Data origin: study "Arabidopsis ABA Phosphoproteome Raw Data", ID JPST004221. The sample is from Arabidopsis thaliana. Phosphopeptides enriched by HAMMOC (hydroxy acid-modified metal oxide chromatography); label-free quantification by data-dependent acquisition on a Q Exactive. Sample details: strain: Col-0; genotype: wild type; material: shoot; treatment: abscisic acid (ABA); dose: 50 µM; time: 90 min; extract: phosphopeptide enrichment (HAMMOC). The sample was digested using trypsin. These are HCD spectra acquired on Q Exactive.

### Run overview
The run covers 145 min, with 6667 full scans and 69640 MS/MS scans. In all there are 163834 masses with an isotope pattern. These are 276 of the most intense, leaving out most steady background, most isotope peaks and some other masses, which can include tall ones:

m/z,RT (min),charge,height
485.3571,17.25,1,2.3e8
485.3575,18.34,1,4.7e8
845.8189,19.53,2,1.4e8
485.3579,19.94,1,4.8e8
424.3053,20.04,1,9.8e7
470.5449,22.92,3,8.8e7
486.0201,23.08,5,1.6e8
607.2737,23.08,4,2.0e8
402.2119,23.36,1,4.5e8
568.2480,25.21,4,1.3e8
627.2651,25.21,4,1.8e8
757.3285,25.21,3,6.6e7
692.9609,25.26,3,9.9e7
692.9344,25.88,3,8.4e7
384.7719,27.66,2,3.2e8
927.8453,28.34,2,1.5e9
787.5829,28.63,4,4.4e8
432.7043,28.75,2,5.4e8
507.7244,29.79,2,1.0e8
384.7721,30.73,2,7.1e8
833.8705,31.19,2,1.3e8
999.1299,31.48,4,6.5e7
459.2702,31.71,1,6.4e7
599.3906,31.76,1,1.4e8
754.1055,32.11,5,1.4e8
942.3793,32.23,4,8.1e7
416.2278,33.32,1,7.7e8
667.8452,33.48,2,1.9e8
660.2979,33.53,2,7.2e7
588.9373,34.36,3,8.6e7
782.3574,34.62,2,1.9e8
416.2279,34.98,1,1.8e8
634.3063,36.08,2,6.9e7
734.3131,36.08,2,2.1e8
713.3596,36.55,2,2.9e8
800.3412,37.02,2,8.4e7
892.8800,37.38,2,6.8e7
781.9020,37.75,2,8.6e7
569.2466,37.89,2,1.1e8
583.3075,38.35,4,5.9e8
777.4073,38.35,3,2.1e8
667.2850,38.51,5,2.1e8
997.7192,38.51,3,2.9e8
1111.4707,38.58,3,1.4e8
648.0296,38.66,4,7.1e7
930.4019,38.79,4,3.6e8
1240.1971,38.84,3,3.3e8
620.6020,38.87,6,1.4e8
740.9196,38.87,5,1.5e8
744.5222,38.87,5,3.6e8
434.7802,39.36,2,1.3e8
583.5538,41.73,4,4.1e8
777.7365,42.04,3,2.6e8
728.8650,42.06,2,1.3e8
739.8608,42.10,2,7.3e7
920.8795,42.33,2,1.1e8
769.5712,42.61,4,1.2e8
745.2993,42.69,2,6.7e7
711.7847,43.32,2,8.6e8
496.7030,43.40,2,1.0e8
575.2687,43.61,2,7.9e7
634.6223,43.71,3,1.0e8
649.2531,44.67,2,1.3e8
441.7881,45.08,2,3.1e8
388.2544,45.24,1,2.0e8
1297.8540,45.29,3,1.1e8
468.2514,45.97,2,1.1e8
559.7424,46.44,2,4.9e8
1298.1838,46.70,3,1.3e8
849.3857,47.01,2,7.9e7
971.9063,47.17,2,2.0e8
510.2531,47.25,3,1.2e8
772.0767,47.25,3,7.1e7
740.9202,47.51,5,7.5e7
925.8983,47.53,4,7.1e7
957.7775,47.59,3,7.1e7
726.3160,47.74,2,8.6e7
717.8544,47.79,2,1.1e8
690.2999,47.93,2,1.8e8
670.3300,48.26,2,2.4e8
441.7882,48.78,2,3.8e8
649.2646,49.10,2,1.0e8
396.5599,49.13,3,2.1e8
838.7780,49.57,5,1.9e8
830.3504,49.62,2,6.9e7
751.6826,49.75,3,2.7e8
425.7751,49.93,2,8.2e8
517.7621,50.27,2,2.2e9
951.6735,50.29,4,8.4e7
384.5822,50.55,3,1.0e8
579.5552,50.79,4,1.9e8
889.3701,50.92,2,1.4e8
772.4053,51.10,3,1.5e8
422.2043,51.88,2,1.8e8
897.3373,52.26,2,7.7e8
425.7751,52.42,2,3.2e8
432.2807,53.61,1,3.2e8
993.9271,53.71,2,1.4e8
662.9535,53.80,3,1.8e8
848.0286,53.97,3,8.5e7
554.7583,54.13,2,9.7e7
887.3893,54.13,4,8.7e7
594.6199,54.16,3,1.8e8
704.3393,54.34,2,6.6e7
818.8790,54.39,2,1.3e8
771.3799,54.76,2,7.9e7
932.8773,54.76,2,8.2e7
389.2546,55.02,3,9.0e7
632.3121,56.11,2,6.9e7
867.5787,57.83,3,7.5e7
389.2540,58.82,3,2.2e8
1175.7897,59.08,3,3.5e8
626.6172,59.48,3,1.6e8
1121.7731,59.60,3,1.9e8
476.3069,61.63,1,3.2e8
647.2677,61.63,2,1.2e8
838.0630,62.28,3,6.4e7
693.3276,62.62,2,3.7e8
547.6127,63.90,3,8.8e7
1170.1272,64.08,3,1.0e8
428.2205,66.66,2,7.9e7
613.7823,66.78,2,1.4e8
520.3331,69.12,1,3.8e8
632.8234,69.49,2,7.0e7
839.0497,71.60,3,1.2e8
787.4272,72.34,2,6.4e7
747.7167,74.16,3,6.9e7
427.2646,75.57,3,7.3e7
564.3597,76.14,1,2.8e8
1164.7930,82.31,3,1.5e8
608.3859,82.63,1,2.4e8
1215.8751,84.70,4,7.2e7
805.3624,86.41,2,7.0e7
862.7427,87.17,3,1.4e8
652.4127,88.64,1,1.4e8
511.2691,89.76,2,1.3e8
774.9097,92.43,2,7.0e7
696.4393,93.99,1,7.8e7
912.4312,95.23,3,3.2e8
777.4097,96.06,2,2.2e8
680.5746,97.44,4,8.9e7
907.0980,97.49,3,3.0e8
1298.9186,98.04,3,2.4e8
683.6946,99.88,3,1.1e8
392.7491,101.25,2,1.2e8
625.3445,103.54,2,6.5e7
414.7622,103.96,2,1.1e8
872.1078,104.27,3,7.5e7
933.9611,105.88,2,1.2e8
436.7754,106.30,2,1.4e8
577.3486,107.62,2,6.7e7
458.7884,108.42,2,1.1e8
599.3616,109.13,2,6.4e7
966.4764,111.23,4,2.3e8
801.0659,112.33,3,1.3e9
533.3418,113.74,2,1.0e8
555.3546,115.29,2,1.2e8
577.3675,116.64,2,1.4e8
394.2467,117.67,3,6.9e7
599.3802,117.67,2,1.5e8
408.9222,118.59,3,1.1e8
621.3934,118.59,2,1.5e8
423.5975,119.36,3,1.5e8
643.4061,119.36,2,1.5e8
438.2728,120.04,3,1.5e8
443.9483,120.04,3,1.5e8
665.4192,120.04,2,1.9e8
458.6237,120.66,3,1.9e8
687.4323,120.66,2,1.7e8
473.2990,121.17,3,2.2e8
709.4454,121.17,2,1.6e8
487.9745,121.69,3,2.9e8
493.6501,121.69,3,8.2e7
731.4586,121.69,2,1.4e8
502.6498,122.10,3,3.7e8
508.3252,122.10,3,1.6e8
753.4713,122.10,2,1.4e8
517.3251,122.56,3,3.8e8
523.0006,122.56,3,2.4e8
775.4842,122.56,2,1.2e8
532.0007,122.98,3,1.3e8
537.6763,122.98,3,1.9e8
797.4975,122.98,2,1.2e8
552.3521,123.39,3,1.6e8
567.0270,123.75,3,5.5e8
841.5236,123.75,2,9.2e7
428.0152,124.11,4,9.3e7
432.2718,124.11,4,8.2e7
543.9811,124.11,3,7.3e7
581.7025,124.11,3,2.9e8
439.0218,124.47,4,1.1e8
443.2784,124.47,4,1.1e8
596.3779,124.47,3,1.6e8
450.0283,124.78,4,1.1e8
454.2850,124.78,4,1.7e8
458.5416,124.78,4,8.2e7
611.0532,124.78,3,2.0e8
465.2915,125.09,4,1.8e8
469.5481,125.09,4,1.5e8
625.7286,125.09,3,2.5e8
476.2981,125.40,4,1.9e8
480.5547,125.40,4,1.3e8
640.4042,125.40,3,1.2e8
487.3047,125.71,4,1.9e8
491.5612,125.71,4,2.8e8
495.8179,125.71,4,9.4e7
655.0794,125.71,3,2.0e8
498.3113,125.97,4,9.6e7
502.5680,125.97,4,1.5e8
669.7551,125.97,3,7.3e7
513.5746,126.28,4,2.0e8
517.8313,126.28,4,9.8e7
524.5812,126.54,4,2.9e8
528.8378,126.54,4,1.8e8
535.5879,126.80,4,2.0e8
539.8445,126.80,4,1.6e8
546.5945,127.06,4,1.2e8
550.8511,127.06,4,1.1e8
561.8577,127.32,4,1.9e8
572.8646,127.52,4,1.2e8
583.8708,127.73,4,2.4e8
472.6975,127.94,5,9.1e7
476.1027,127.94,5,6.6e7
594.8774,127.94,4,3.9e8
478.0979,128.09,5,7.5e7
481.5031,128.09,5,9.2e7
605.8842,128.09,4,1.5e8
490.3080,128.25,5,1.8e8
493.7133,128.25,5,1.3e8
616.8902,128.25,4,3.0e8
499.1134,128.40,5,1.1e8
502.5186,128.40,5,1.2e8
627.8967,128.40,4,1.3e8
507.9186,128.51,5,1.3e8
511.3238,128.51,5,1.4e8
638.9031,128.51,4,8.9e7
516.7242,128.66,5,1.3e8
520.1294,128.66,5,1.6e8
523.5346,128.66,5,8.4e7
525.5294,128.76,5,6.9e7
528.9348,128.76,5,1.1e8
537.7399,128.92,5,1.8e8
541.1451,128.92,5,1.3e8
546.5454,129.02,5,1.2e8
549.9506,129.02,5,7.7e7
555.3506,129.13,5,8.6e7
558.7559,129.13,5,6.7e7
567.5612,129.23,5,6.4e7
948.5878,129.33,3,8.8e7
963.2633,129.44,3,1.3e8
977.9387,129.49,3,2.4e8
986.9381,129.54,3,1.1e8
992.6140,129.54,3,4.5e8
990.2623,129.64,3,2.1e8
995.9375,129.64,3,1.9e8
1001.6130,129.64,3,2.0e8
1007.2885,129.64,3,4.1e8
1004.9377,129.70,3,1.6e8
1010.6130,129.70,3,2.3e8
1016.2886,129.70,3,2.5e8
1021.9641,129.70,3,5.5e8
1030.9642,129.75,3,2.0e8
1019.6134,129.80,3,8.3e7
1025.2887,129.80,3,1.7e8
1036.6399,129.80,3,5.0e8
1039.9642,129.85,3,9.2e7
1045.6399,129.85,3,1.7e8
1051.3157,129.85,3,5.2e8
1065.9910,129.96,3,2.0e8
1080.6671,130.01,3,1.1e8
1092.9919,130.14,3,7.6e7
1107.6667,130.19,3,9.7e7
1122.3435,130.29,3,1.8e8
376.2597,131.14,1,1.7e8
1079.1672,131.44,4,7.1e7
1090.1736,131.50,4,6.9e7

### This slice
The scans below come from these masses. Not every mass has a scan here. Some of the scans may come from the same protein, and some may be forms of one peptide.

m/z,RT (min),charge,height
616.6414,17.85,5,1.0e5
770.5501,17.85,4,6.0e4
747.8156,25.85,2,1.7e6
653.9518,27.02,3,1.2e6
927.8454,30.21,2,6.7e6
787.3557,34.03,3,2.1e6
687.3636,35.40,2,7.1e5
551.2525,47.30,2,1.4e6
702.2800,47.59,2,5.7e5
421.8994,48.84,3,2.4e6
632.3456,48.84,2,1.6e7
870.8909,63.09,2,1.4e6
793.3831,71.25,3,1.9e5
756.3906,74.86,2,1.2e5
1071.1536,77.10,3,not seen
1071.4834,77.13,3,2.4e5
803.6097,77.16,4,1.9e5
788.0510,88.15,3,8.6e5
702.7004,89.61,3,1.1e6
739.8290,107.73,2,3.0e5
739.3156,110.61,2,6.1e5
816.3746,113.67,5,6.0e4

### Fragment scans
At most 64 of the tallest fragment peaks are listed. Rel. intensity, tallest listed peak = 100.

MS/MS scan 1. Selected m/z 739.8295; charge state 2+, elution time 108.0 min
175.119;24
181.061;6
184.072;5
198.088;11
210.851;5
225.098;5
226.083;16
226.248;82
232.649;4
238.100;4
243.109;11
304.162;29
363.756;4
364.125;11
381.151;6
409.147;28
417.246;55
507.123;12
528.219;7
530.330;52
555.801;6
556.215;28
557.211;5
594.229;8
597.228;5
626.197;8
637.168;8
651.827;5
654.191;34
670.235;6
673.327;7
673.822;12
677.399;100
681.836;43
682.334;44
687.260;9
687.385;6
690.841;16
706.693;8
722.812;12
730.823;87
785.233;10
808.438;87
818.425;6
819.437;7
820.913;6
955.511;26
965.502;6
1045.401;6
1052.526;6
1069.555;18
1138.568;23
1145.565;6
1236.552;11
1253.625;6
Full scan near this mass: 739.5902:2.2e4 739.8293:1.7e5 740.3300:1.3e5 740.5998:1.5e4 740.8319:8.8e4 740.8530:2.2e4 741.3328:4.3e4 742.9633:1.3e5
Interpreted peaks: 175.12 [y1], 225.10 [b2-H2O], 226.08 [b2-NH3], 243.11 [b2], 304.16 [y2], 417.25 [y3], 507.12 [b4-NH3], 530.33 [y4], 654.19 [b5-NH3], 677.40 [y5], 690.84 [precursor-H3PO4(2+)], 730.82 [precursor-H2O(2+)], 785.23 [b6-NH3], 808.44 [y6], 955.51 [y7], 1052.53 [y8-NH3], 1069.56 [y8], 1138.57 [y9-H3PO4], 1236.55 [y9]
Top hit: QNS[Phospho]NFMFLLER
Confidence in the match: very strong, 99%
From: Myosin-5 (XI-1, Q39160)

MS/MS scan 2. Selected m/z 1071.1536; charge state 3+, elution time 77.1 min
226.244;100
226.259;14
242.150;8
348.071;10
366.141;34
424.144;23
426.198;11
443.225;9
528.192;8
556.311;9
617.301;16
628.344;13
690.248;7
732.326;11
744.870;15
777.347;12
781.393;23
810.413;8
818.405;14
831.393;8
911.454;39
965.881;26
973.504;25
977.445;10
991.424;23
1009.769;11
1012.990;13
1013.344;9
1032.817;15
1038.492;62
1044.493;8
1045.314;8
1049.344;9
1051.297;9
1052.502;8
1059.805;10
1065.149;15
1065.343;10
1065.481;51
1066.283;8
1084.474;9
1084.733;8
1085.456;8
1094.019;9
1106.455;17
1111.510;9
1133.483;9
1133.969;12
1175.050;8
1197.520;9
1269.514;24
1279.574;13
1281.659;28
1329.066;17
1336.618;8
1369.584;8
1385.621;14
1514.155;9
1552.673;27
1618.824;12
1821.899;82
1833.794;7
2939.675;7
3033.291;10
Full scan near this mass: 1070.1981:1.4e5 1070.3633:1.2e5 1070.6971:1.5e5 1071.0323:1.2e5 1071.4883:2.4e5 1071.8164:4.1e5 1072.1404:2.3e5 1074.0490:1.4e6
Interpreted peaks: 242.15 [b3], 426.20 [b5-NH3], 443.23 [b5], 556.31 [b6], 617.30 [y5], 732.33 [y6], 781.39 [b15-H3PO4(2+)], 818.41 [b8], 831.39 [y7], 965.88 [y16(2+)], 991.42 [y8], 1009.77 [y26(3+)], 1038.49 [precursor-H3PO4(3+)], 1044.49 [b19-H2O(2+)], 1065.15 [precursor-H2O(3+)], 1065.48 [precursor-NH3(3+)], 1084.47 [y19-H3PO4(2+)], 1106.46 [y9], 1133.48 [y19(2+)], 1197.52 [y20(2+)], 1269.51 [y10], 1279.57 [y22-H3PO4(2+)], 1281.66 [b12], 1514.16 [y26(2+)], 1552.67 [y13]
Top hit: AIGSNIFDKPTHPNS[Phospho]PSVYDC[Carbamidomethyl]VDNEAQR
Confidence in the match: strong, 90%
From: Dormancy-associated protein 1 (DRM1, B9DGG8)

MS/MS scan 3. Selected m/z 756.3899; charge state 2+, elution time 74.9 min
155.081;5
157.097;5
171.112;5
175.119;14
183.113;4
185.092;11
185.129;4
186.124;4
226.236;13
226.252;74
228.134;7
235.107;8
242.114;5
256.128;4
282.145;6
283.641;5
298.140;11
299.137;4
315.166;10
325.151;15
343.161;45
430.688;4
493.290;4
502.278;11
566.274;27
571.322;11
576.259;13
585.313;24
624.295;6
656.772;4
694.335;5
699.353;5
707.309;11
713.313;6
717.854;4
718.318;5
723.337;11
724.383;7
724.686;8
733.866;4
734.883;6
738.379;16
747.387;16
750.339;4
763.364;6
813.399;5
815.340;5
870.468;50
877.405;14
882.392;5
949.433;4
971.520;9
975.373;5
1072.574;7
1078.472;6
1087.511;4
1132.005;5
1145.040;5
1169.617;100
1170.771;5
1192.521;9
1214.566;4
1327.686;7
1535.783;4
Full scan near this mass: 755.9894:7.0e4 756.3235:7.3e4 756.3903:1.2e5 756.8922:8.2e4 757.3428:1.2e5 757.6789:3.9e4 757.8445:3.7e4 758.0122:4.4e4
Interpreted peaks: 155.08 [internal PG], 157.10 [a2], 175.12 [y1], 185.09 [b2], 242.11 [b3], 256.13 [internal PGT], 315.17 [a4], 325.15 [b4-H2O], 343.16 [b4], 571.32 [y5], 585.31 [y11(2+)], 624.30 [b7-H2O], 747.39 [precursor-H2O(2+)], 870.47 [y8], 971.52 [y9], 1072.57 [y10], 1169.62 [y11], 1327.69 [y13]
Top hit: SPGTPTTPTTPTTPR
Confidence in the match: very strong, 99%
From: Dormancy-associated protein 1 (DRM1, B9DGG8)

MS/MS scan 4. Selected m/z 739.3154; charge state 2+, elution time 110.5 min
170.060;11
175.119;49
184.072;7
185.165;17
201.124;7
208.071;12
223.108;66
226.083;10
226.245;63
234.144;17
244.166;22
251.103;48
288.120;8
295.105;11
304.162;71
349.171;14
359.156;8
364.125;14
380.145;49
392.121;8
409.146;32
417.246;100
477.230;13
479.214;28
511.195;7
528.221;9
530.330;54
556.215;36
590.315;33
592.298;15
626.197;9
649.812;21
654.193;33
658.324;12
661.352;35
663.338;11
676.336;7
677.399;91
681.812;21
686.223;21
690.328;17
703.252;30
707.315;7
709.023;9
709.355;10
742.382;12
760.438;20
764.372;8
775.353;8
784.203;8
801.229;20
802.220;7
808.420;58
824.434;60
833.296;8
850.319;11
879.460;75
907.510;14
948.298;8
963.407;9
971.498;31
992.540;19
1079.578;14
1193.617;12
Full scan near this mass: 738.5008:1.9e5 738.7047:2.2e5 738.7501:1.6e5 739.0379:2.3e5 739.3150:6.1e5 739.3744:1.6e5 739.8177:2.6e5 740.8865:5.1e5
Against scan 1, the neutral mass is about 1.03 Da lighter. Recurring here: that scan's y1, y2, y3, y4 and y5.
Interpreted peaks: 175.12 [y1], 208.07 [b2-H2O], 226.08 [b2], 295.11 [b3-H3PO4], 304.16 [y2], 409.15 [b4-H3PO4], 417.25 [y3], 530.33 [y4], 556.22 [b5-H3PO4], 626.20 [a5], 654.19 [b5], 677.40 [y5], 690.33 [precursor-H3PO4(2+)], 703.25 [b6-H3PO4], 707.32 [precursor-CH4SO(2+)], 760.44 [y6-CH4SO], 784.20 [b6-NH3], 801.23 [b6], 824.43 [y6], 850.32 [b7-H3PO4], 907.51 [y7-CH4SO], 948.30 [b7], 963.41 [b8-H3PO4], 971.50 [y7]
Top hit: [Gln->pyro-Glu]-QNS[Phospho]NFM[Oxidation]FLLER
Confidence in the match: very strong, 99%
From: Myosin-5 (XI-1, Q39160)

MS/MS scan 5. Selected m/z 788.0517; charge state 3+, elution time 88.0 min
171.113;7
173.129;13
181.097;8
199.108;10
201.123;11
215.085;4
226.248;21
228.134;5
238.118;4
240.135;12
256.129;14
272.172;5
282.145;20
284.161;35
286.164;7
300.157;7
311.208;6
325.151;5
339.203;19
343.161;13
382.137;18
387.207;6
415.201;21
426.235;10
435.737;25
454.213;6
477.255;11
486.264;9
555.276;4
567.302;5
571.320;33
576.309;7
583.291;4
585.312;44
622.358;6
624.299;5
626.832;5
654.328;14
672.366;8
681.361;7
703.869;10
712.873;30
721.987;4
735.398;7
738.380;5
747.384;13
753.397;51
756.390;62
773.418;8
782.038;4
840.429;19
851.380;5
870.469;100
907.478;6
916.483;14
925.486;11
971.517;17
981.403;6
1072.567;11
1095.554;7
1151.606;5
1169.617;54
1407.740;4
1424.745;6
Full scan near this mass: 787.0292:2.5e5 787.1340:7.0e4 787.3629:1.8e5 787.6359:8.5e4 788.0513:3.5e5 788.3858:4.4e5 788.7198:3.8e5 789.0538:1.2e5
Compared with scan 3, this peptide measures about 850.37 Da heavier. The peaks in common include that scan's y5, y8, y9, y10, y11 and y11(2+).
Interpreted peaks: 171.11 [internal AV], 173.13 [a2], 181.10 [internal TP-H2O], 199.11 [internal TP], 201.12 [b2], 238.12 [internal PGT-H2O], 240.14 [internal PAA], 256.13 [internal PGT], 272.17 [y2], 282.15 [internal TPT-H2O], 284.16 [b3-H3PO4], 286.16 [y5(2+)], 300.16 [internal TPT], 339.20 [internal PAAV], 343.16 [internal SPGT], 382.14 [b3], 415.20 [b4-H3PO4], 426.24 [internal PAAVS], 435.74 [y8(2+)], 477.26 [y9-H2O(2+)], 486.26 [y9(2+)], 555.28 [internal PGTPTT], 571.32 [y5], 576.31 [y11-H2O(2+)], 583.29 [b6-H3PO4], 585.31 [y11(2+)], 626.83 [y12-H2O(2+)], 654.33 [b7-H3PO4], 672.37 [y6], 703.87 [y14-H2O(2+)], 712.87 [y14(2+)], 747.38 [y15-H2O(2+)], 753.40 [b8-H3PO4], 756.39 [y15(2+)], 773.42 [y7], 840.43 [b9-H3PO4], 851.38 [b8], 870.47 [y8], 916.48 [y19-H2O(2+)], 925.49 [y19(2+)], 971.52 [y9], 1072.57 [y10], 1095.55 [b12-H3PO4], 1151.61 [y11-H2O], 1169.62 [y11], 1424.75 [y14]
Top hit: SLT[Phospho]MPAAVSPGTPTTPTTPTTPR
Confidence in the match: moderate, 70%
Other contenders: S[Phospho]LTMPAAVSPGTPTTPTTPTTPR [very weak, 25%]
From: Dormancy-associated protein 1 (DRM1, B9DGG8)

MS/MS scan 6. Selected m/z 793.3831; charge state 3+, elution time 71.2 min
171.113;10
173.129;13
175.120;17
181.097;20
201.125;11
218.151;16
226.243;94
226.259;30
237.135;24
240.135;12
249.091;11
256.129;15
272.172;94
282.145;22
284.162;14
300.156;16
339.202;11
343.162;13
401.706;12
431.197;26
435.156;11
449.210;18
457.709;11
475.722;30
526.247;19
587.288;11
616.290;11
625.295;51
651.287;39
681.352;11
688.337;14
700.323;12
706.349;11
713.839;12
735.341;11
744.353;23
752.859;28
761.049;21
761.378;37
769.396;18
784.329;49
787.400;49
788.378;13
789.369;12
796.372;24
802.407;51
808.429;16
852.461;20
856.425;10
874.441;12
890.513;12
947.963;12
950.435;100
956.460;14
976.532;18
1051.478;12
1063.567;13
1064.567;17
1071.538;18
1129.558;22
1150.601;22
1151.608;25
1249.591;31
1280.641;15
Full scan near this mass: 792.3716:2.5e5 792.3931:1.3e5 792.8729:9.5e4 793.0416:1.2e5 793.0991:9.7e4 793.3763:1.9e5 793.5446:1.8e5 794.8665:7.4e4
Interpreted peaks: 171.11 [internal AV], 173.13 [a2], 175.12 [y1], 201.13 [b2], 240.14 [internal PAA], 249.09 [internal TM[Oxidation]], 256.13 [internal PGT], 272.17 [y2], 282.15 [internal TPT-H2O], 284.16 [b3-H2O], 300.16 [internal TPT], 339.20 [internal PAAV], 343.16 [internal SPGT], 431.20 [b4-H2O], 449.21 [b4], 475.72 [y8(2+)], 526.25 [y9(2+)], 616.29 [y11-H2O(2+)], 625.30 [y11(2+)], 651.29 [y5], 688.34 [b7], 744.35 [y14-NH3(2+)], 752.86 [y14(2+)], 769.40 [b8-H2O], 787.40 [b8], 796.37 [y15(2+)], 852.46 [y8-H3PO4], 856.43 [b9-H2O], 874.44 [b9], 950.44 [y8], 956.46 [y19-H2O(2+)], 1051.48 [y9], 1129.56 [b12], 1151.61 [y11-H3PO4], 1249.59 [y11]
Top hit: SLTM[Oxidation]PAAVSPGTPTTPTTPTT[Phospho]PR
Confidence in the match: strong, 85%
Other contenders: SLTM[Oxidation]PAAVSPGTPTTPTTPT[Phospho]TPR [very weak, 10%]
From: Dormancy-associated protein 1 (DRM1, B9DGG8)

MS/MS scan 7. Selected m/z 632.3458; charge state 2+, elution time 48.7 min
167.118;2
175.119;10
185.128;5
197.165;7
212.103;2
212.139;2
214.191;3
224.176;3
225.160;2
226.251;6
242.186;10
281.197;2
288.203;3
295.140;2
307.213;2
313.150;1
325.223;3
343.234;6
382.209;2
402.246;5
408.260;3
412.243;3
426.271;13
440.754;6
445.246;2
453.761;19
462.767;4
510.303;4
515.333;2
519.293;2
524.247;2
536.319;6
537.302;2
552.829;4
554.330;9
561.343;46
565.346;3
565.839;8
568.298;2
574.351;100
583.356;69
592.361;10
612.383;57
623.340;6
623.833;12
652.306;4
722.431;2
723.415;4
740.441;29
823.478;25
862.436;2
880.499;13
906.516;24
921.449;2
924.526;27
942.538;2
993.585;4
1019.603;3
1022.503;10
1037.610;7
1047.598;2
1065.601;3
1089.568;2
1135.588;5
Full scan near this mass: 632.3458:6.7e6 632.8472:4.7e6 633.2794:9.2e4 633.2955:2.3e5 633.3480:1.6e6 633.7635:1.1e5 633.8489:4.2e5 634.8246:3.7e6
Interpreted peaks: 175.12 [y1], 214.19 [a2], 224.18 [b2-H2O], 225.16 [b2-NH3], 242.19 [b2], 288.20 [y2], 325.22 [b3-H2O], 343.23 [b3], 402.25 [y3], 412.24 [y7-H3PO4(2+)], 426.27 [b4-H3PO4], 462.77 [y8-H3PO4(2+)], 515.33 [y4], 524.25 [b4], 554.33 [b5-H3PO4], 568.30 [y9(2+)], 583.36 [precursor-H3PO4(2+)], 612.38 [y5], 623.34 [precursor-H2O(2+)], 623.83 [precursor-NH3(2+)], 652.31 [b5], 723.42 [y6-NH3], 740.44 [y6], 823.48 [y7-H3PO4], 862.44 [b7], 921.45 [y7], 924.53 [y8-H3PO4], 1022.50 [y8], 1037.61 [y9-H3PO4], 1089.57 [b9], 1135.59 [y9]
Top hit: KITT[Phospho]QPINIR
Confidence in the match: very strong, 99%
From: Dormancy-associated protein 1 (DRM1, B9DGG8)

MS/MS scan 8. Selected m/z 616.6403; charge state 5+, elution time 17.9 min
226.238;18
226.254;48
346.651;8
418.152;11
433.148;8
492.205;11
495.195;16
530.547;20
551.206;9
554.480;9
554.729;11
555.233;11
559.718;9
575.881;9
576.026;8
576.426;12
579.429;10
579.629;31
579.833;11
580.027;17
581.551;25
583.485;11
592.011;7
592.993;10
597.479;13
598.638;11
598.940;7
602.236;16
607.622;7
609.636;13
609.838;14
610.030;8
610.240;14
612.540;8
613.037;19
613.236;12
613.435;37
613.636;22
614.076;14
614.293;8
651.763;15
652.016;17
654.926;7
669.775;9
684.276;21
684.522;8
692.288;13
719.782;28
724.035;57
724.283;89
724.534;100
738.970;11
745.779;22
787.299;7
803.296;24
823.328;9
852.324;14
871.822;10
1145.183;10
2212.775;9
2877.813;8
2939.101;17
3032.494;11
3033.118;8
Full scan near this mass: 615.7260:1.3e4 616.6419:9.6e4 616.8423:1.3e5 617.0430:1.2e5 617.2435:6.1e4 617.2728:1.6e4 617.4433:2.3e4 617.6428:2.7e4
Interpreted peaks: 346.65 [y5(2+)], 418.15 [y6-NH3(2+)], 433.15 [b7(2+)], 492.21 [b12(3+)], 495.20 [y7(2+)], 530.55 [b13(3+)], 551.21 [b9(2+)], 555.23 [y4], 559.72 [y8(2+)], 579.43 [y22(5+)], 579.63 [y22(5+) iso1], 579.83 [y22(5+) iso2], 581.55 [y13(3+)], 613.04 [precursor-H2O(5+)], 613.24 [precursor-NH3(5+)], 613.44 [precursor-NH3(5+) iso1], 613.64 [precursor-NH3(5+) iso2], 692.29 [y5], 738.97 [y17(3+)], 745.78 [y11(2+)], 803.30 [y12(2+)], 852.32 [y6], 871.82 [y13(2+)]
Top hit: GEC[Carbamidomethyl]EHHDHVVHHDNEEEHC[Carbamidomethyl]HC[Carbamidomethyl]YGR
Confidence in the match: strong, 90%
From: Defensin-like protein 205 (At3g05730, Q9M9M3)

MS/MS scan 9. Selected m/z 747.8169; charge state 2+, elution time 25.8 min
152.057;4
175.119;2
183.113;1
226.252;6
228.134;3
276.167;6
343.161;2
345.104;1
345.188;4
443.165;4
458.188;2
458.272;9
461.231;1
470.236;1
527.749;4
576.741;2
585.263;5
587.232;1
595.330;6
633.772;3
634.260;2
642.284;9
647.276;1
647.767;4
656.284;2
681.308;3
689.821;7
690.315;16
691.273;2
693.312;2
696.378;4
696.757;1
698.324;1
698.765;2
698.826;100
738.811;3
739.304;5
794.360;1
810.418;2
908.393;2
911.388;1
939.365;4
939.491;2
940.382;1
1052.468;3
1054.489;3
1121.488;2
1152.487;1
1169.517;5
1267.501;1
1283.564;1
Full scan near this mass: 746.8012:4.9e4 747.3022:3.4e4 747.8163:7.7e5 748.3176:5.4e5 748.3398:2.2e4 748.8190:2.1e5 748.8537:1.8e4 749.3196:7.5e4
Interpreted peaks: 175.12 [y1], 228.13 [b2], 276.17 [y2], 343.16 [b3], 345.10 [internal NDD], 345.19 [y3-H3PO4], 443.17 [y3], 458.19 [b4], 458.27 [y4-H3PO4], 470.24 [y8-H3PO4(2+)], 527.75 [y9-H3PO4(2+)], 576.74 [y9(2+)], 585.26 [y10-H3PO4(2+)], 587.23 [b5], 595.33 [y5-H3PO4], 634.26 [y10(2+)], 642.28 [y11-H3PO4(2+)], 691.27 [y11(2+)], 693.31 [y5], 696.38 [y6-H3PO4], 698.83 [precursor-H3PO4(2+)], 738.81 [precursor-H2O(2+)], 739.30 [precursor-NH3(2+)], 794.36 [y6], 810.42 [y7-H3PO4], 908.39 [y7], 911.39 [a8], 939.37 [b8], 1052.47 [b9], 1054.49 [y9-H3PO4], 1121.49 [b10-H3PO4], 1152.49 [y9], 1169.52 [y10-H3PO4], 1267.50 [y10], 1283.56 [y11-H3PO4]
Top hit: LNDDENTHIS[Phospho]TR
Confidence in the match: very strong, 98%
From: Probable LRR receptor-like serine/threonine-protein kinase At1g53430 (At1g53430, C0LGG8)

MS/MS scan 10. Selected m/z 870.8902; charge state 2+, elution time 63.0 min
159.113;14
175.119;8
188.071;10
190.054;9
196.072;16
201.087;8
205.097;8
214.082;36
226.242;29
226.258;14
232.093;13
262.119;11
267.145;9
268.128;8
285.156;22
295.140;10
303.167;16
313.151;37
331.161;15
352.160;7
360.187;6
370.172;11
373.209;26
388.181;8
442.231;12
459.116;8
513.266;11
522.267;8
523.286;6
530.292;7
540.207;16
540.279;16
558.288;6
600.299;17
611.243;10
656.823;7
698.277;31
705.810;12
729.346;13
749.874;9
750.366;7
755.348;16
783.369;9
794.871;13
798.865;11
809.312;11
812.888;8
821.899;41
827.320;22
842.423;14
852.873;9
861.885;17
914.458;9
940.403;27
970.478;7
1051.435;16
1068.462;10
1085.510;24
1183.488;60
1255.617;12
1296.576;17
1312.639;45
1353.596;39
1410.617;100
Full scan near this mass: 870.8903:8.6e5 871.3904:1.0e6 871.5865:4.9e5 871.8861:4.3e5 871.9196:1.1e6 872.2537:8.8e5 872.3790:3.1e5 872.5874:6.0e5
Interpreted peaks: 214.08 [b3-H2O], 232.09 [b3], 303.17 [a4], 313.15 [b4-H2O], 331.16 [b4], 360.19 [a5], 370.17 [b5-H2O], 373.21 [y3], 388.18 [b5], 442.23 [y4-H3PO4], 513.27 [y5-H3PO4], 530.29 [a7], 540.21 [y4], 540.28 [b7-H2O], 558.29 [b7], 600.30 [y6-H3PO4], 611.24 [y5], 656.82 [y13-H3PO4(2+)], 698.28 [y6], 705.81 [y13(2+)], 729.35 [y7-H3PO4], 749.87 [y15-H3PO4(2+)], 755.35 [y14(2+)], 783.37 [b9-H2O], 798.87 [y15(2+)], 809.31 [y7-H2O], 821.90 [precursor-H3PO4(2+)], 827.32 [y7], 842.42 [y8-H3PO4], 861.89 [precursor-H2O(2+)], 914.46 [b10], 940.40 [y8], 970.48 [y9-H3PO4], 1051.44 [y9-NH3], 1068.46 [y9], 1085.51 [y10-H3PO4], 1183.49 [y10], 1255.62 [y12-H3PO4], 1296.58 [y11], 1312.64 [y13-H3PO4], 1353.60 [y12], 1410.62 [y13]
Top hit: GSSVGGLDQLESAS[Phospho]PEK
Confidence in the match: very strong, 99%
From: Transcription factor GTE9 (GTE9, Q93YS6)

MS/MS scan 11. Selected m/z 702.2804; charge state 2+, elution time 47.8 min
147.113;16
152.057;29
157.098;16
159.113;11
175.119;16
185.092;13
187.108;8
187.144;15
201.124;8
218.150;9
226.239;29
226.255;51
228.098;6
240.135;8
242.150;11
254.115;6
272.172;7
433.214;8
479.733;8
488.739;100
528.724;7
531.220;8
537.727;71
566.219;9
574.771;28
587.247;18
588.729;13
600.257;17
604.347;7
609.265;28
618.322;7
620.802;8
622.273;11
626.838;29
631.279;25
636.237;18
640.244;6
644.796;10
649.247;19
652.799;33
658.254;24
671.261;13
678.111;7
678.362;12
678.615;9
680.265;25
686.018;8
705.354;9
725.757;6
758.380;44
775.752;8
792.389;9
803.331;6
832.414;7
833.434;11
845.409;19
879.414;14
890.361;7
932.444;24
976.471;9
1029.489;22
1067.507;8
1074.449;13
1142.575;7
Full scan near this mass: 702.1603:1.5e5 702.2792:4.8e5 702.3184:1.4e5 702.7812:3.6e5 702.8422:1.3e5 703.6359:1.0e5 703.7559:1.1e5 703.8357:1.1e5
Interpreted peaks: 175.12 [y1], 705.35 [y7], 845.41 [y9-H3PO4]
Top hit: [Acetyl]-MASEAS[Phospho]PSSSATR
Confidence in the match: weak, 45%
From: Histone-lysine N-methyltransferase CLF (CLF, P93831), if the peptide is right

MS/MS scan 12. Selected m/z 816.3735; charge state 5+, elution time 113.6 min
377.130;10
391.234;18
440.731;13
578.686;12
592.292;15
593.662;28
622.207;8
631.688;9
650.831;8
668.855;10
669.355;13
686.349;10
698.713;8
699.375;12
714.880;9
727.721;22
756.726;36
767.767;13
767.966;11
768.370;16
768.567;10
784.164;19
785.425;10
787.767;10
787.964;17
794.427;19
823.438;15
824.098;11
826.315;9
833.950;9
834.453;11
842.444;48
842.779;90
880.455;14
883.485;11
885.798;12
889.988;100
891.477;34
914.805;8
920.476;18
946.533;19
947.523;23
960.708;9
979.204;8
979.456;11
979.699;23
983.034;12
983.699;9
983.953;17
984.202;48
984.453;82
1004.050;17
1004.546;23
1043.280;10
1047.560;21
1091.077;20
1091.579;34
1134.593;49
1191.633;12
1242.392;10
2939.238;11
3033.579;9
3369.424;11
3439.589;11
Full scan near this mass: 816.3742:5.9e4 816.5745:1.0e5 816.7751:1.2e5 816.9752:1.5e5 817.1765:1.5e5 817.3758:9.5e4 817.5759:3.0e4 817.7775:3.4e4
Interpreted peaks: no ion series assigned
Top hit: unidentified

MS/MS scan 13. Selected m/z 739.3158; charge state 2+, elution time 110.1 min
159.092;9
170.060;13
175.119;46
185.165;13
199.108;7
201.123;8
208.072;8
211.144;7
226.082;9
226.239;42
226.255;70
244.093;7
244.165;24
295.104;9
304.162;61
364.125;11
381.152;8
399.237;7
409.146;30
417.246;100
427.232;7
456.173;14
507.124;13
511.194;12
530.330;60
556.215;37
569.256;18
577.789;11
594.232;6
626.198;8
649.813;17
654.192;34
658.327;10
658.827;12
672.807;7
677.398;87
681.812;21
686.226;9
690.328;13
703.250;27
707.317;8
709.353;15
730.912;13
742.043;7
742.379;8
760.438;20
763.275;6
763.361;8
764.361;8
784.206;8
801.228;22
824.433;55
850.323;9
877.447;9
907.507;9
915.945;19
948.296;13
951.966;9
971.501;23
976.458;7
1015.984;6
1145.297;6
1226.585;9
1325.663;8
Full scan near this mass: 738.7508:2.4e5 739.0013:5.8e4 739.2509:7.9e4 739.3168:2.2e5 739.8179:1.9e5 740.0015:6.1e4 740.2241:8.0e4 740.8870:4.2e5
The same precursor as scan 4 and at about the same time. The peaks in common include scan 4's b7, y1, y2, y3, y4, y5, y6 and y7.
Interpreted peaks: 175.12 [y1], 208.07 [b2-H2O], 226.08 [b2], 295.10 [b3-H3PO4], 304.16 [y2], 399.24 [y3-H2O], 409.15 [b4-H3PO4], 417.25 [y3], 507.12 [b4], 530.33 [y4], 556.22 [b5-H3PO4], 577.79 [y9-H3PO4(2+)], 626.20 [a5], 654.19 [b5], 677.40 [y5], 690.33 [precursor-H3PO4(2+)], 703.25 [b6-H3PO4], 707.32 [precursor-CH4SO(2+)], 760.44 [y6-CH4SO], 784.21 [b6-NH3], 801.23 [b6], 824.43 [y6], 850.32 [b7-H3PO4], 907.51 [y7-CH4SO], 948.30 [b7], 971.50 [y7]
Top hit: [Gln->pyro-Glu]-QNS[Phospho]NFM[Oxidation]FLLER
Confidence in the match: very strong, 99%
From: Myosin-5 (XI-1, Q39160)

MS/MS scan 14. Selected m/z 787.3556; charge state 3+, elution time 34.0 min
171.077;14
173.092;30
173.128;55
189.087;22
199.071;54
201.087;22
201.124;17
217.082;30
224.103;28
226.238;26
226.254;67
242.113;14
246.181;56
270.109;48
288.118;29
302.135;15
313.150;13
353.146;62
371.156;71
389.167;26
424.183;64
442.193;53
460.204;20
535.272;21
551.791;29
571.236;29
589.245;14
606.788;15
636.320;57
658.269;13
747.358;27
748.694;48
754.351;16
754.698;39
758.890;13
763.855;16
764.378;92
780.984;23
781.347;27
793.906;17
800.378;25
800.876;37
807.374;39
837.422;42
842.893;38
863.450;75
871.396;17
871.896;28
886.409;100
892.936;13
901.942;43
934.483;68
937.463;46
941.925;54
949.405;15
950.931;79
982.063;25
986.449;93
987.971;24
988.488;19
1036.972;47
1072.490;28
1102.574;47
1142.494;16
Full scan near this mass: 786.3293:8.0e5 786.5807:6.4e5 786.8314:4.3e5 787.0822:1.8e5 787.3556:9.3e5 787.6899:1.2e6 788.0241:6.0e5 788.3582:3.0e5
Interpreted peaks: 173.09 [internal AT], 189.09 [a2], 199.07 [b2-H2O], 201.09 [internal AE], 217.08 [b2], 246.18 [y2], 270.11 [b3-H2O], 288.12 [b3], 302.14 [internal TAE], 371.16 [b4-H2O], 389.17 [b4], 442.19 [b5-H2O], 460.20 [b5], 535.27 [y5], 551.79 [y11(2+)], 571.24 [b6-H2O], 589.25 [b6], 636.32 [y6], 658.27 [b7-H2O], 747.36 [y7-NH3], 754.70 [precursor-H3PO4(3+)], 763.86 [y14(2+)], 764.38 [y7], 781.35 [precursor-H2O(3+)], 793.91 [y16-H3PO4(2+)], 807.37 [y15(2+)], 837.42 [y17-H3PO4(2+)], 842.89 [y16(2+)], 863.45 [y8], 886.41 [y17(2+)], 901.94 [y18-H3PO4(2+)], 934.48 [y9], 937.46 [y19-H3PO4(2+)], 941.93 [y18-H2O(2+)], 950.93 [y18(2+)], 986.45 [y19(2+)], 988.49 [y10-NH3], 1036.97 [y20(2+)], 1072.49 [y21(2+)], 1102.57 [y11]
Top hit: ESATAESASKES[Phospho]PAAVQTSSDVK
Confidence in the match: strong, 90%
Other contenders: ESATAESAS[Phospho]KESPAAVQTSSDVK [very weak, 5%]
From: YTH domain-containing protein ECT2 (ECT2, Q9LJE5)

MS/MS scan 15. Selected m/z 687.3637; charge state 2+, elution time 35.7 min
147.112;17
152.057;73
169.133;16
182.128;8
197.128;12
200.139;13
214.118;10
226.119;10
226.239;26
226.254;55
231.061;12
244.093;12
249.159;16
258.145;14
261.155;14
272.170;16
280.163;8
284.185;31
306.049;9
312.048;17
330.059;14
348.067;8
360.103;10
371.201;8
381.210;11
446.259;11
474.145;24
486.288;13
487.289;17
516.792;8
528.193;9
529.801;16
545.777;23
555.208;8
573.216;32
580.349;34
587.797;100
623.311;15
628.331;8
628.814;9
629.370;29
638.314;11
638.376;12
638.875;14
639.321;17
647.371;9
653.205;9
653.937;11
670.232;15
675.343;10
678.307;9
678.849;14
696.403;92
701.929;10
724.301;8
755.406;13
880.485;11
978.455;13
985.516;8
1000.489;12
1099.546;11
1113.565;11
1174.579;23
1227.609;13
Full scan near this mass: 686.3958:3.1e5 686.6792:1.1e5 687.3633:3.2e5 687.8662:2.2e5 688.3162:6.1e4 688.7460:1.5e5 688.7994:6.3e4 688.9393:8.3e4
Interpreted peaks: 147.11 [y1], 182.13 [b2-H2O], 200.14 [b2], 261.16 [y2], 280.16 [b3-NH3], 371.20 [y3-H2O], 580.35 [b6-H3PO4], 587.80 [y10(2+)], 623.31 [y11(2+)], 638.38 [precursor-H3PO4(2+)], 638.88 [precursor-H3PO4(2+) iso1], 678.85 [precursor-NH3(2+)], 696.40 [y6], 880.49 [y8-H3PO4], 978.46 [y8], 985.52 [b9], 1113.57 [b10], 1174.58 [y10], 1227.61 [b11]
Top hit: KAPVTT[Phospho]PPLQNK
Confidence in the match: moderate, 80%
Other contenders: KAPVT[Phospho]TPPLQNK [very weak, 15%]
From: AT5g04600/T32M21_200 (T32M21_200, Q9LZ65)

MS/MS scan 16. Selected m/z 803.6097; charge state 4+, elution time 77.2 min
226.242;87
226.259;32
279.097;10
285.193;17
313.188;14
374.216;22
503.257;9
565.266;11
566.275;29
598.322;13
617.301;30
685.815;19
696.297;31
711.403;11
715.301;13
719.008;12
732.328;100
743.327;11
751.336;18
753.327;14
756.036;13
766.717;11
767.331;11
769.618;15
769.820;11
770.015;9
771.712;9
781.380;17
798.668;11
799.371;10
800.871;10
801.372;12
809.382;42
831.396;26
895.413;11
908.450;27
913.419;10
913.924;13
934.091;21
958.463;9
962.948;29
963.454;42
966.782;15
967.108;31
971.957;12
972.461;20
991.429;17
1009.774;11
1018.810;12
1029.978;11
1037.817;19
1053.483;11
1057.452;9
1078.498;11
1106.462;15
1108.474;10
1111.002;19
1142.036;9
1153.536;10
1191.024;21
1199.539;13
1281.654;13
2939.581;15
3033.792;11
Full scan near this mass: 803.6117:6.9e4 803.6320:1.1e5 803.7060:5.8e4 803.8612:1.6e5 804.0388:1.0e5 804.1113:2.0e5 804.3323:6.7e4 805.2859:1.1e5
Same neutral mass as scan 2, in a different charge state and at about the same time. The peaks in common include that scan's b12, y5, y6, y7, y8, y9 and y26(3+).
Interpreted peaks: 374.22 [y3], 503.26 [y4], 617.30 [y5], 715.30 [y6-NH3], 732.33 [y6], 743.33 [y25(4+)], 781.38 [b15-H3PO4(2+)], 798.67 [y20(3+)], 801.37 [b8-NH3], 831.40 [y7], 913.42 [b17-H2O(2+)], 913.92 [b17-NH3(2+)], 962.95 [b18-H2O(2+)], 963.45 [b18-NH3(2+)], 971.96 [b18(2+)], 972.46 [b18(2+) iso1], 991.43 [y8], 1009.77 [y26(3+)], 1053.48 [b19(2+)], 1106.46 [y9], 1111.00 [b20(2+)], 1142.04 [b21-H3PO4(2+)], 1191.02 [b21(2+)], 1281.65 [b12]
Top hit: AIGSNIFDKPTHPNS[Phospho]PSVYDC[Carbamidomethyl]VDNEAQR
Confidence in the match: moderate, 80%
From: Dormancy-associated protein 1 (DRM1, B9DGG8), if the peptide is right

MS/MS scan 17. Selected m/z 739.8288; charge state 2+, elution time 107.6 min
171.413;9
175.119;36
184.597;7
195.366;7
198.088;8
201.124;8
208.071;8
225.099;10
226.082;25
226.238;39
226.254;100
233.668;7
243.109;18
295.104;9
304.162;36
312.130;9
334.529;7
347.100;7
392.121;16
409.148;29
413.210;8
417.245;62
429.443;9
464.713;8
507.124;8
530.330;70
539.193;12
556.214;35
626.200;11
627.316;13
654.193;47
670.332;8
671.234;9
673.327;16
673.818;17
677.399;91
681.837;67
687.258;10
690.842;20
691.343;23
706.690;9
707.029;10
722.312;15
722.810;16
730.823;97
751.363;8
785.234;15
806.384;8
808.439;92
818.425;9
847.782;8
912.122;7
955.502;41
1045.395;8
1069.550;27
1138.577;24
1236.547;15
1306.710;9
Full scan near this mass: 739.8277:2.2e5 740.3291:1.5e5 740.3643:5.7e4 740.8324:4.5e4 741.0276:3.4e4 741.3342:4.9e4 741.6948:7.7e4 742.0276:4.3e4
The same precursor as scan 1 and at about the same time. Recurring here: that scan's y2, y3, y4, y5, y6, y7, y8 and y9.
Interpreted peaks: 175.12 [y1], 225.10 [b2-H2O], 226.08 [b2-NH3], 243.11 [b2], 304.16 [y2], 312.13 [b3-H3PO4], 417.25 [y3], 507.12 [b4-NH3], 530.33 [y4], 654.19 [b5-NH3], 677.40 [y5], 690.84 [precursor-H3PO4(2+)], 691.34 [precursor-H3PO4(2+) iso1], 730.82 [precursor-H2O(2+)], 785.23 [b6-NH3], 808.44 [y6], 955.50 [y7], 1069.55 [y8], 1138.58 [y9-H3PO4], 1236.55 [y9]
Top hit: QNS[Phospho]NFMFLLER
Confidence in the match: very strong, 99%
From: Myosin-5 (XI-1, Q39160)

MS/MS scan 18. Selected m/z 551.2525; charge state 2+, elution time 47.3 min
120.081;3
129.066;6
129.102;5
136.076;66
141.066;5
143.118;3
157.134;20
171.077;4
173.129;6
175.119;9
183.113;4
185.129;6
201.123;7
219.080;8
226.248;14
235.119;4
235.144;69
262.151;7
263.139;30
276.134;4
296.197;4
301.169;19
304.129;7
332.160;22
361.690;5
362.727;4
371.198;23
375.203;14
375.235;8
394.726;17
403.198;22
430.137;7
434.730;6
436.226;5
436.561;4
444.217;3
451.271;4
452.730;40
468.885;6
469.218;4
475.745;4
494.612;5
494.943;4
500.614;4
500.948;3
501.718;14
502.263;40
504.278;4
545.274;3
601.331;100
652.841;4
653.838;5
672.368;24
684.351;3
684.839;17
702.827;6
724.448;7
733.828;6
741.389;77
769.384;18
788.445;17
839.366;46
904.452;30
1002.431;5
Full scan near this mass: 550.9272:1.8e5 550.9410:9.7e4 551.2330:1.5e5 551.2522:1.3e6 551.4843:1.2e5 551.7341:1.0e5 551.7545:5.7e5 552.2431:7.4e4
Interpreted peaks: 136.08 [immonium Y], 173.13 [internal IS-CO], 175.12 [y1], 183.11 [internal IS-H2O], 201.12 [internal IS], 235.14 [a2], 262.15 [y2], 263.14 [b2], 301.17 [y5(2+)], 332.16 [b3-H3PO4], 371.20 [y7-H3PO4(2+)], 375.24 [y3], 403.20 [b4-H3PO4], 430.14 [b3], 452.73 [y8-H3PO4(2+)], 501.72 [y8(2+)], 502.26 [precursor-H3PO4(2+)], 504.28 [y4], 601.33 [y5], 672.37 [y6], 741.39 [y7-H3PO4], 839.37 [y7], 904.45 [y8-H3PO4], 1002.43 [y8]
Top hit: VYS[Phospho]APEISR
Confidence in the match: very strong, 99%
From: Digalactosyldiacylglycerol synthase 1, chloroplastic (DGD1, Q9S7D1)

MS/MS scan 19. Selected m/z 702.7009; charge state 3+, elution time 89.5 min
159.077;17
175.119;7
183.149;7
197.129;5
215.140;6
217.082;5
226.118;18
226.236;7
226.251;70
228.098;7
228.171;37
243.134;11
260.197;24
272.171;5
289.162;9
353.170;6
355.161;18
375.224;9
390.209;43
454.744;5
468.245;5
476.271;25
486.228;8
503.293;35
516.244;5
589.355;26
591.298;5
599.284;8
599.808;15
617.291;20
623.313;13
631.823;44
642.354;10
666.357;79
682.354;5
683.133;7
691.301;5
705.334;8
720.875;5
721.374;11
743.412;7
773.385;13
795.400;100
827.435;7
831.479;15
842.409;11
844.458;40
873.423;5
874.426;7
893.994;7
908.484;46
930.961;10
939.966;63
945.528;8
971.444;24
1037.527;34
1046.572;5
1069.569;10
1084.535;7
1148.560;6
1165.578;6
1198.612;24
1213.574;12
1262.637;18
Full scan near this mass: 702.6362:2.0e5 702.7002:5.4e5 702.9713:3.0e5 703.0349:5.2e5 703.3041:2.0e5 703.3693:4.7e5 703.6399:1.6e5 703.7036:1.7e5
Interpreted peaks: no ion series assigned
Top hit: unidentified

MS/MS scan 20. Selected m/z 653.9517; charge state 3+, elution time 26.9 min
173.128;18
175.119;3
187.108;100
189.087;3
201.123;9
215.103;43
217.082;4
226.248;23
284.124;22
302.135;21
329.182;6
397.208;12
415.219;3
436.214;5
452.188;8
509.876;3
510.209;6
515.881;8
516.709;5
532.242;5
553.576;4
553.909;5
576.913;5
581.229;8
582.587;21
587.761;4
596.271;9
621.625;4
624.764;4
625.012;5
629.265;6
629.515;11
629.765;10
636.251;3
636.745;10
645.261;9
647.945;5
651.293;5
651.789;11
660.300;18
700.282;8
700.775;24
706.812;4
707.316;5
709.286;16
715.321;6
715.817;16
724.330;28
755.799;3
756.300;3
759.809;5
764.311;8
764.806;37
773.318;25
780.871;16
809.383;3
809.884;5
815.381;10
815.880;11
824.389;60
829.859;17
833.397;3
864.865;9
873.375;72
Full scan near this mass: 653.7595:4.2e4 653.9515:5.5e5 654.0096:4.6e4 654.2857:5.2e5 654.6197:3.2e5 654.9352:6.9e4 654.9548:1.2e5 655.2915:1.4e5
Interpreted peaks: 173.13 [internal SL-CO], 175.12 [y1], 187.11 [a2], 201.12 [internal SL], 215.10 [b2], 284.12 [b3-H2O], 302.14 [b3], 329.18 [internal SLQ], 397.21 [b4-H2O], 415.22 [b4], 436.21 [y4], 452.19 [y8(2+)], 516.71 [y9(2+)], 532.24 [y10-H3PO4(2+)], 553.58 [y14(3+)], 553.91 [y14(3+) iso1], 581.23 [y10(2+)], 582.59 [y15(3+)], 596.27 [y11-H3PO4(2+)], 636.25 [y11-H2O(2+)], 636.75 [y11-NH3(2+)], 645.26 [y11(2+)], 647.95 [precursor-H2O(3+)], 660.30 [y12-H3PO4(2+)], 700.28 [y12-H2O(2+)], 700.78 [y12-NH3(2+)], 709.29 [y12(2+)], 724.33 [y13-H3PO4(2+)], 764.31 [y13-H2O(2+)], 764.81 [y13-NH3(2+)], 773.32 [y13(2+)], 780.87 [y14-H3PO4(2+)], 824.39 [y15-H3PO4(2+)], 829.86 [y14(2+)], 864.87 [y15-NH3(2+)], 873.38 [y15(2+)]
Top hit: DVSLQQQEEGRSS[Phospho]SSSR
Confidence in the match: weak, 50%
Other contenders: DVSLQQQEEGRS[Phospho]SSSSR [weak, 40%]
From: Probable LRR receptor-like serine/threonine-protein kinase At1g53430 (At1g53430, C0LGG8)

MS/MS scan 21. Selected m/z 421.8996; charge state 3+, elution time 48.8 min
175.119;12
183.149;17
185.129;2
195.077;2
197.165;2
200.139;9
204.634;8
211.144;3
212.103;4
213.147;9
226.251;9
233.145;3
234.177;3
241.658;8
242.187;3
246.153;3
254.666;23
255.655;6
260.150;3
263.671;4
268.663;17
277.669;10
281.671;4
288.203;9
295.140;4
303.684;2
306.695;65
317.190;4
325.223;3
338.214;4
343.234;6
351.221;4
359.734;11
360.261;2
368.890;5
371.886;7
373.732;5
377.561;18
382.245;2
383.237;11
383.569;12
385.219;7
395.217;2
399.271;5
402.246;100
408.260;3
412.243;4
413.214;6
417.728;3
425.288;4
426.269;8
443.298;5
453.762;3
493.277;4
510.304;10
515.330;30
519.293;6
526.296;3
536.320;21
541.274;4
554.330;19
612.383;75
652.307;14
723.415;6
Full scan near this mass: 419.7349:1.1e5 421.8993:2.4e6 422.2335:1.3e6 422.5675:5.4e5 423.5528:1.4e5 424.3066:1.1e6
The same neutral mass as scan 7, in a different charge state and at about the same time. Recurring here: scan 7's b2, b3, b5, y1, y2, y3, y4 and y5.
Interpreted peaks: 175.12 [y1], 183.15 [internal PI-CO], 211.14 [internal PI], 242.19 [b2], 277.67 [b5-H3PO4(2+)], 288.20 [y2], 306.70 [y5(2+)], 325.22 [b3-H2O], 343.23 [b3], 385.22 [y3-NH3], 402.25 [y3], 412.24 [y7-H3PO4(2+)], 426.27 [b4-H3PO4], 515.33 [y4], 554.33 [b5-H3PO4], 612.38 [y5], 652.31 [b5], 723.42 [y6-NH3]
Top hit: KITT[Phospho]QPINIR
Confidence in the match: strong, 95%
From: Dormancy-associated protein 1 (DRM1, B9DGG8)

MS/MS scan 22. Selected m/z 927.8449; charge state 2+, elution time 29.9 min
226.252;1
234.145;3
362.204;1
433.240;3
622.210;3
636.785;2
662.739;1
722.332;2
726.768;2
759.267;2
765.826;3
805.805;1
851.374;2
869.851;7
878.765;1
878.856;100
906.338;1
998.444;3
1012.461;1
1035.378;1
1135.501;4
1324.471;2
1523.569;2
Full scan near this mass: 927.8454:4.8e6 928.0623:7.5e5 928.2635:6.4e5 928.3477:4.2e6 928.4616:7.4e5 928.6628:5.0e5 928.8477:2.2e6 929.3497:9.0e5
Interpreted peaks: 234.15 [y2], 362.20 [y4], 433.24 [y5], 622.21 [b5-H3PO4], 636.79 [y12(2+)], 662.74 [b11-H3PO4(2+)], 722.33 [y8], 726.77 [b13-H3PO4(2+)], 759.27 [b6-H3PO4], 765.83 [y14(2+)], 805.81 [b15-H3PO4(2+)], 851.37 [y9], 878.86 [precursor-H3PO4(2+)], 906.34 [b7-H3PO4], 998.44 [y10], 1035.38 [b8-H3PO4], 1135.50 [y11], 1324.47 [b11-H3PO4], 1523.57 [b14-H3PO4]
Top hit: [Acetyl]-S[Phospho]DEEHHFESSDAGASK
Confidence in the match: very strong, 99%
From: Eukaryotic translation initiation factor 5A-1 (ELF5A-1, Q9XI91)

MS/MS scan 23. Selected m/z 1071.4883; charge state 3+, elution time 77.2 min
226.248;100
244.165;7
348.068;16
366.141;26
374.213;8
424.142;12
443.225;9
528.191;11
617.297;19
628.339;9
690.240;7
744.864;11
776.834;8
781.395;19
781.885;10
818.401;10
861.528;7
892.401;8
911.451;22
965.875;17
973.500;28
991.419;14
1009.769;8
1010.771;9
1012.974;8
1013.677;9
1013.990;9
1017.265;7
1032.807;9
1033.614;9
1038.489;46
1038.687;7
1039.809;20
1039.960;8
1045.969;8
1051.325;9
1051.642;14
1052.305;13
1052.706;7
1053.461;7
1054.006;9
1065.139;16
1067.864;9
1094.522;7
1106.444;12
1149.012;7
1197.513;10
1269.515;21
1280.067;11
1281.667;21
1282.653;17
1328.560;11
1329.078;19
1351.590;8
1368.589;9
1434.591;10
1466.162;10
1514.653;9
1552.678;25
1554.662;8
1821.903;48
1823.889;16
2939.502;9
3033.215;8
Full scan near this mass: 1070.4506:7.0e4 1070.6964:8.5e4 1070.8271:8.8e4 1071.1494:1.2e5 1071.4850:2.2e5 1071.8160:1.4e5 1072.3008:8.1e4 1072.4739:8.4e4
Interpreted peaks: 374.21 [y3], 443.23 [b5], 617.30 [y5], 776.83 [y13(2+)], 781.40 [b15-H3PO4(2+)], 818.40 [b8], 965.88 [y16(2+)], 991.42 [y8], 1009.77 [y26(3+)], 1038.49 [precursor-H3PO4(3+)], 1065.14 [precursor-H2O(3+)], 1106.44 [y9], 1197.51 [y20(2+)], 1269.52 [y10], 1281.67 [b12], 1328.56 [y22(2+)], 1368.59 [y11], 1552.68 [y13]
Top hit: AIGSNIFDKPTHPNS[Phospho]PSVYDC[Carbamidomethyl]VDNEAQR selected as M+1
Confidence in the match: strong, 90%
From: Dormancy-associated protein 1 (DRM1, B9DGG8)

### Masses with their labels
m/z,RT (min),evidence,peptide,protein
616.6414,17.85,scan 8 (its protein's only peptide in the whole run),GEC[Carbamidomethyl]EHHDHVVHHDNEEEHC[Carbamidomethyl]HC[Carbamidomethyl]YGR,At3g05730 (rests on one peptide)
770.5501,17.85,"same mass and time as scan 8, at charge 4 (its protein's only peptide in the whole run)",GEC[Carbamidomethyl]EHHDHVVHHDNEEEHC[Carbamidomethyl]HC[Carbamidomethyl]YGR,At3g05730 (rests on one peptide)
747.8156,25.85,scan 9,LNDDENTHIS[Phospho]TR,At1g53430
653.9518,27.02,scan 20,DVSLQQQEEGRSS[Phospho]SSSR (site uncertain),At1g53430
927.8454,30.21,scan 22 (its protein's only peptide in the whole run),[Acetyl]-S[Phospho]DEEHHFESSDAGASK,ELF5A-1 (rests on one peptide)
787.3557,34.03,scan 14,ESATAESASKES[Phospho]PAAVQTSSDVK (site uncertain),ECT2
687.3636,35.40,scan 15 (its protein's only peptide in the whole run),KAPVTT[Phospho]PPLQNK (site uncertain),AT5g04600/T32M21_200 (Q9LZ65) (rests on one peptide)
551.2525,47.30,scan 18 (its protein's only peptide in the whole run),VYS[Phospho]APEISR,DGD1 (rests on one peptide)
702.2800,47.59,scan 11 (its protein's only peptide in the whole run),[Acetyl]-MASEAS[Phospho]PSSSATR (only a guess),"CLF, if the peptide is right (rests on one peptide)"
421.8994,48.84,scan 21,KITT[Phospho]QPINIR,DRM1
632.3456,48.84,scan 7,KITT[Phospho]QPINIR,DRM1
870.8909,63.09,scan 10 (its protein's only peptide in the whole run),GSSVGGLDQLESAS[Phospho]PEK,GTE9 (rests on one peptide)
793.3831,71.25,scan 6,SLTM[Oxidation]PAAVSPGTPTTPTTPTT[Phospho]PR (site uncertain),DRM1
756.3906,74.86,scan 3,SPGTPTTPTTPTTPR,DRM1
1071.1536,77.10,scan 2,AIGSNIFDKPTHPNS[Phospho]PSVYDC[Carbamidomethyl]VDNEAQR,DRM1
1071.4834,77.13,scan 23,AIGSNIFDKPTHPNS[Phospho]PSVYDC[Carbamidomethyl]VDNEAQR selected as M+1,DRM1
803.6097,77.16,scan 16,AIGSNIFDKPTHPNS[Phospho]PSVYDC[Carbamidomethyl]VDNEAQR (uncertain),"DRM1, if the peptide is right"
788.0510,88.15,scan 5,SLT[Phospho]MPAAVSPGTPTTPTTPTTPR (site uncertain),DRM1
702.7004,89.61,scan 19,unlabelled,-
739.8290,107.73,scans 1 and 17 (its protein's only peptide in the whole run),QNS[Phospho]NFMFLLER,XI-1 (rests on one peptide)
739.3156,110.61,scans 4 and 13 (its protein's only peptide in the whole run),[Gln->pyro-Glu]-QNS[Phospho]NFM[Oxidation]FLLER,XI-1 (rests on one peptide)
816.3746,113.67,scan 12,unlabelled,-

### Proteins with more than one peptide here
- Scans 2, 3, 5, 6, 7, 21 and 23: 4 peptides of Dormancy-associated protein 1 (DRM1, B9DGG8). These scans cover residues 26-35, 50-72 and 91-118 of its 132 residues. Scan 16 may belong here too.
- Scans 9 and 20: 2 peptides of Probable LRR receptor-like serine/threonine-protein kinase At1g53430 (At1g53430, C0LGG8). These scans cover residues 819-830 and 1010-1026 of its 1038 residues.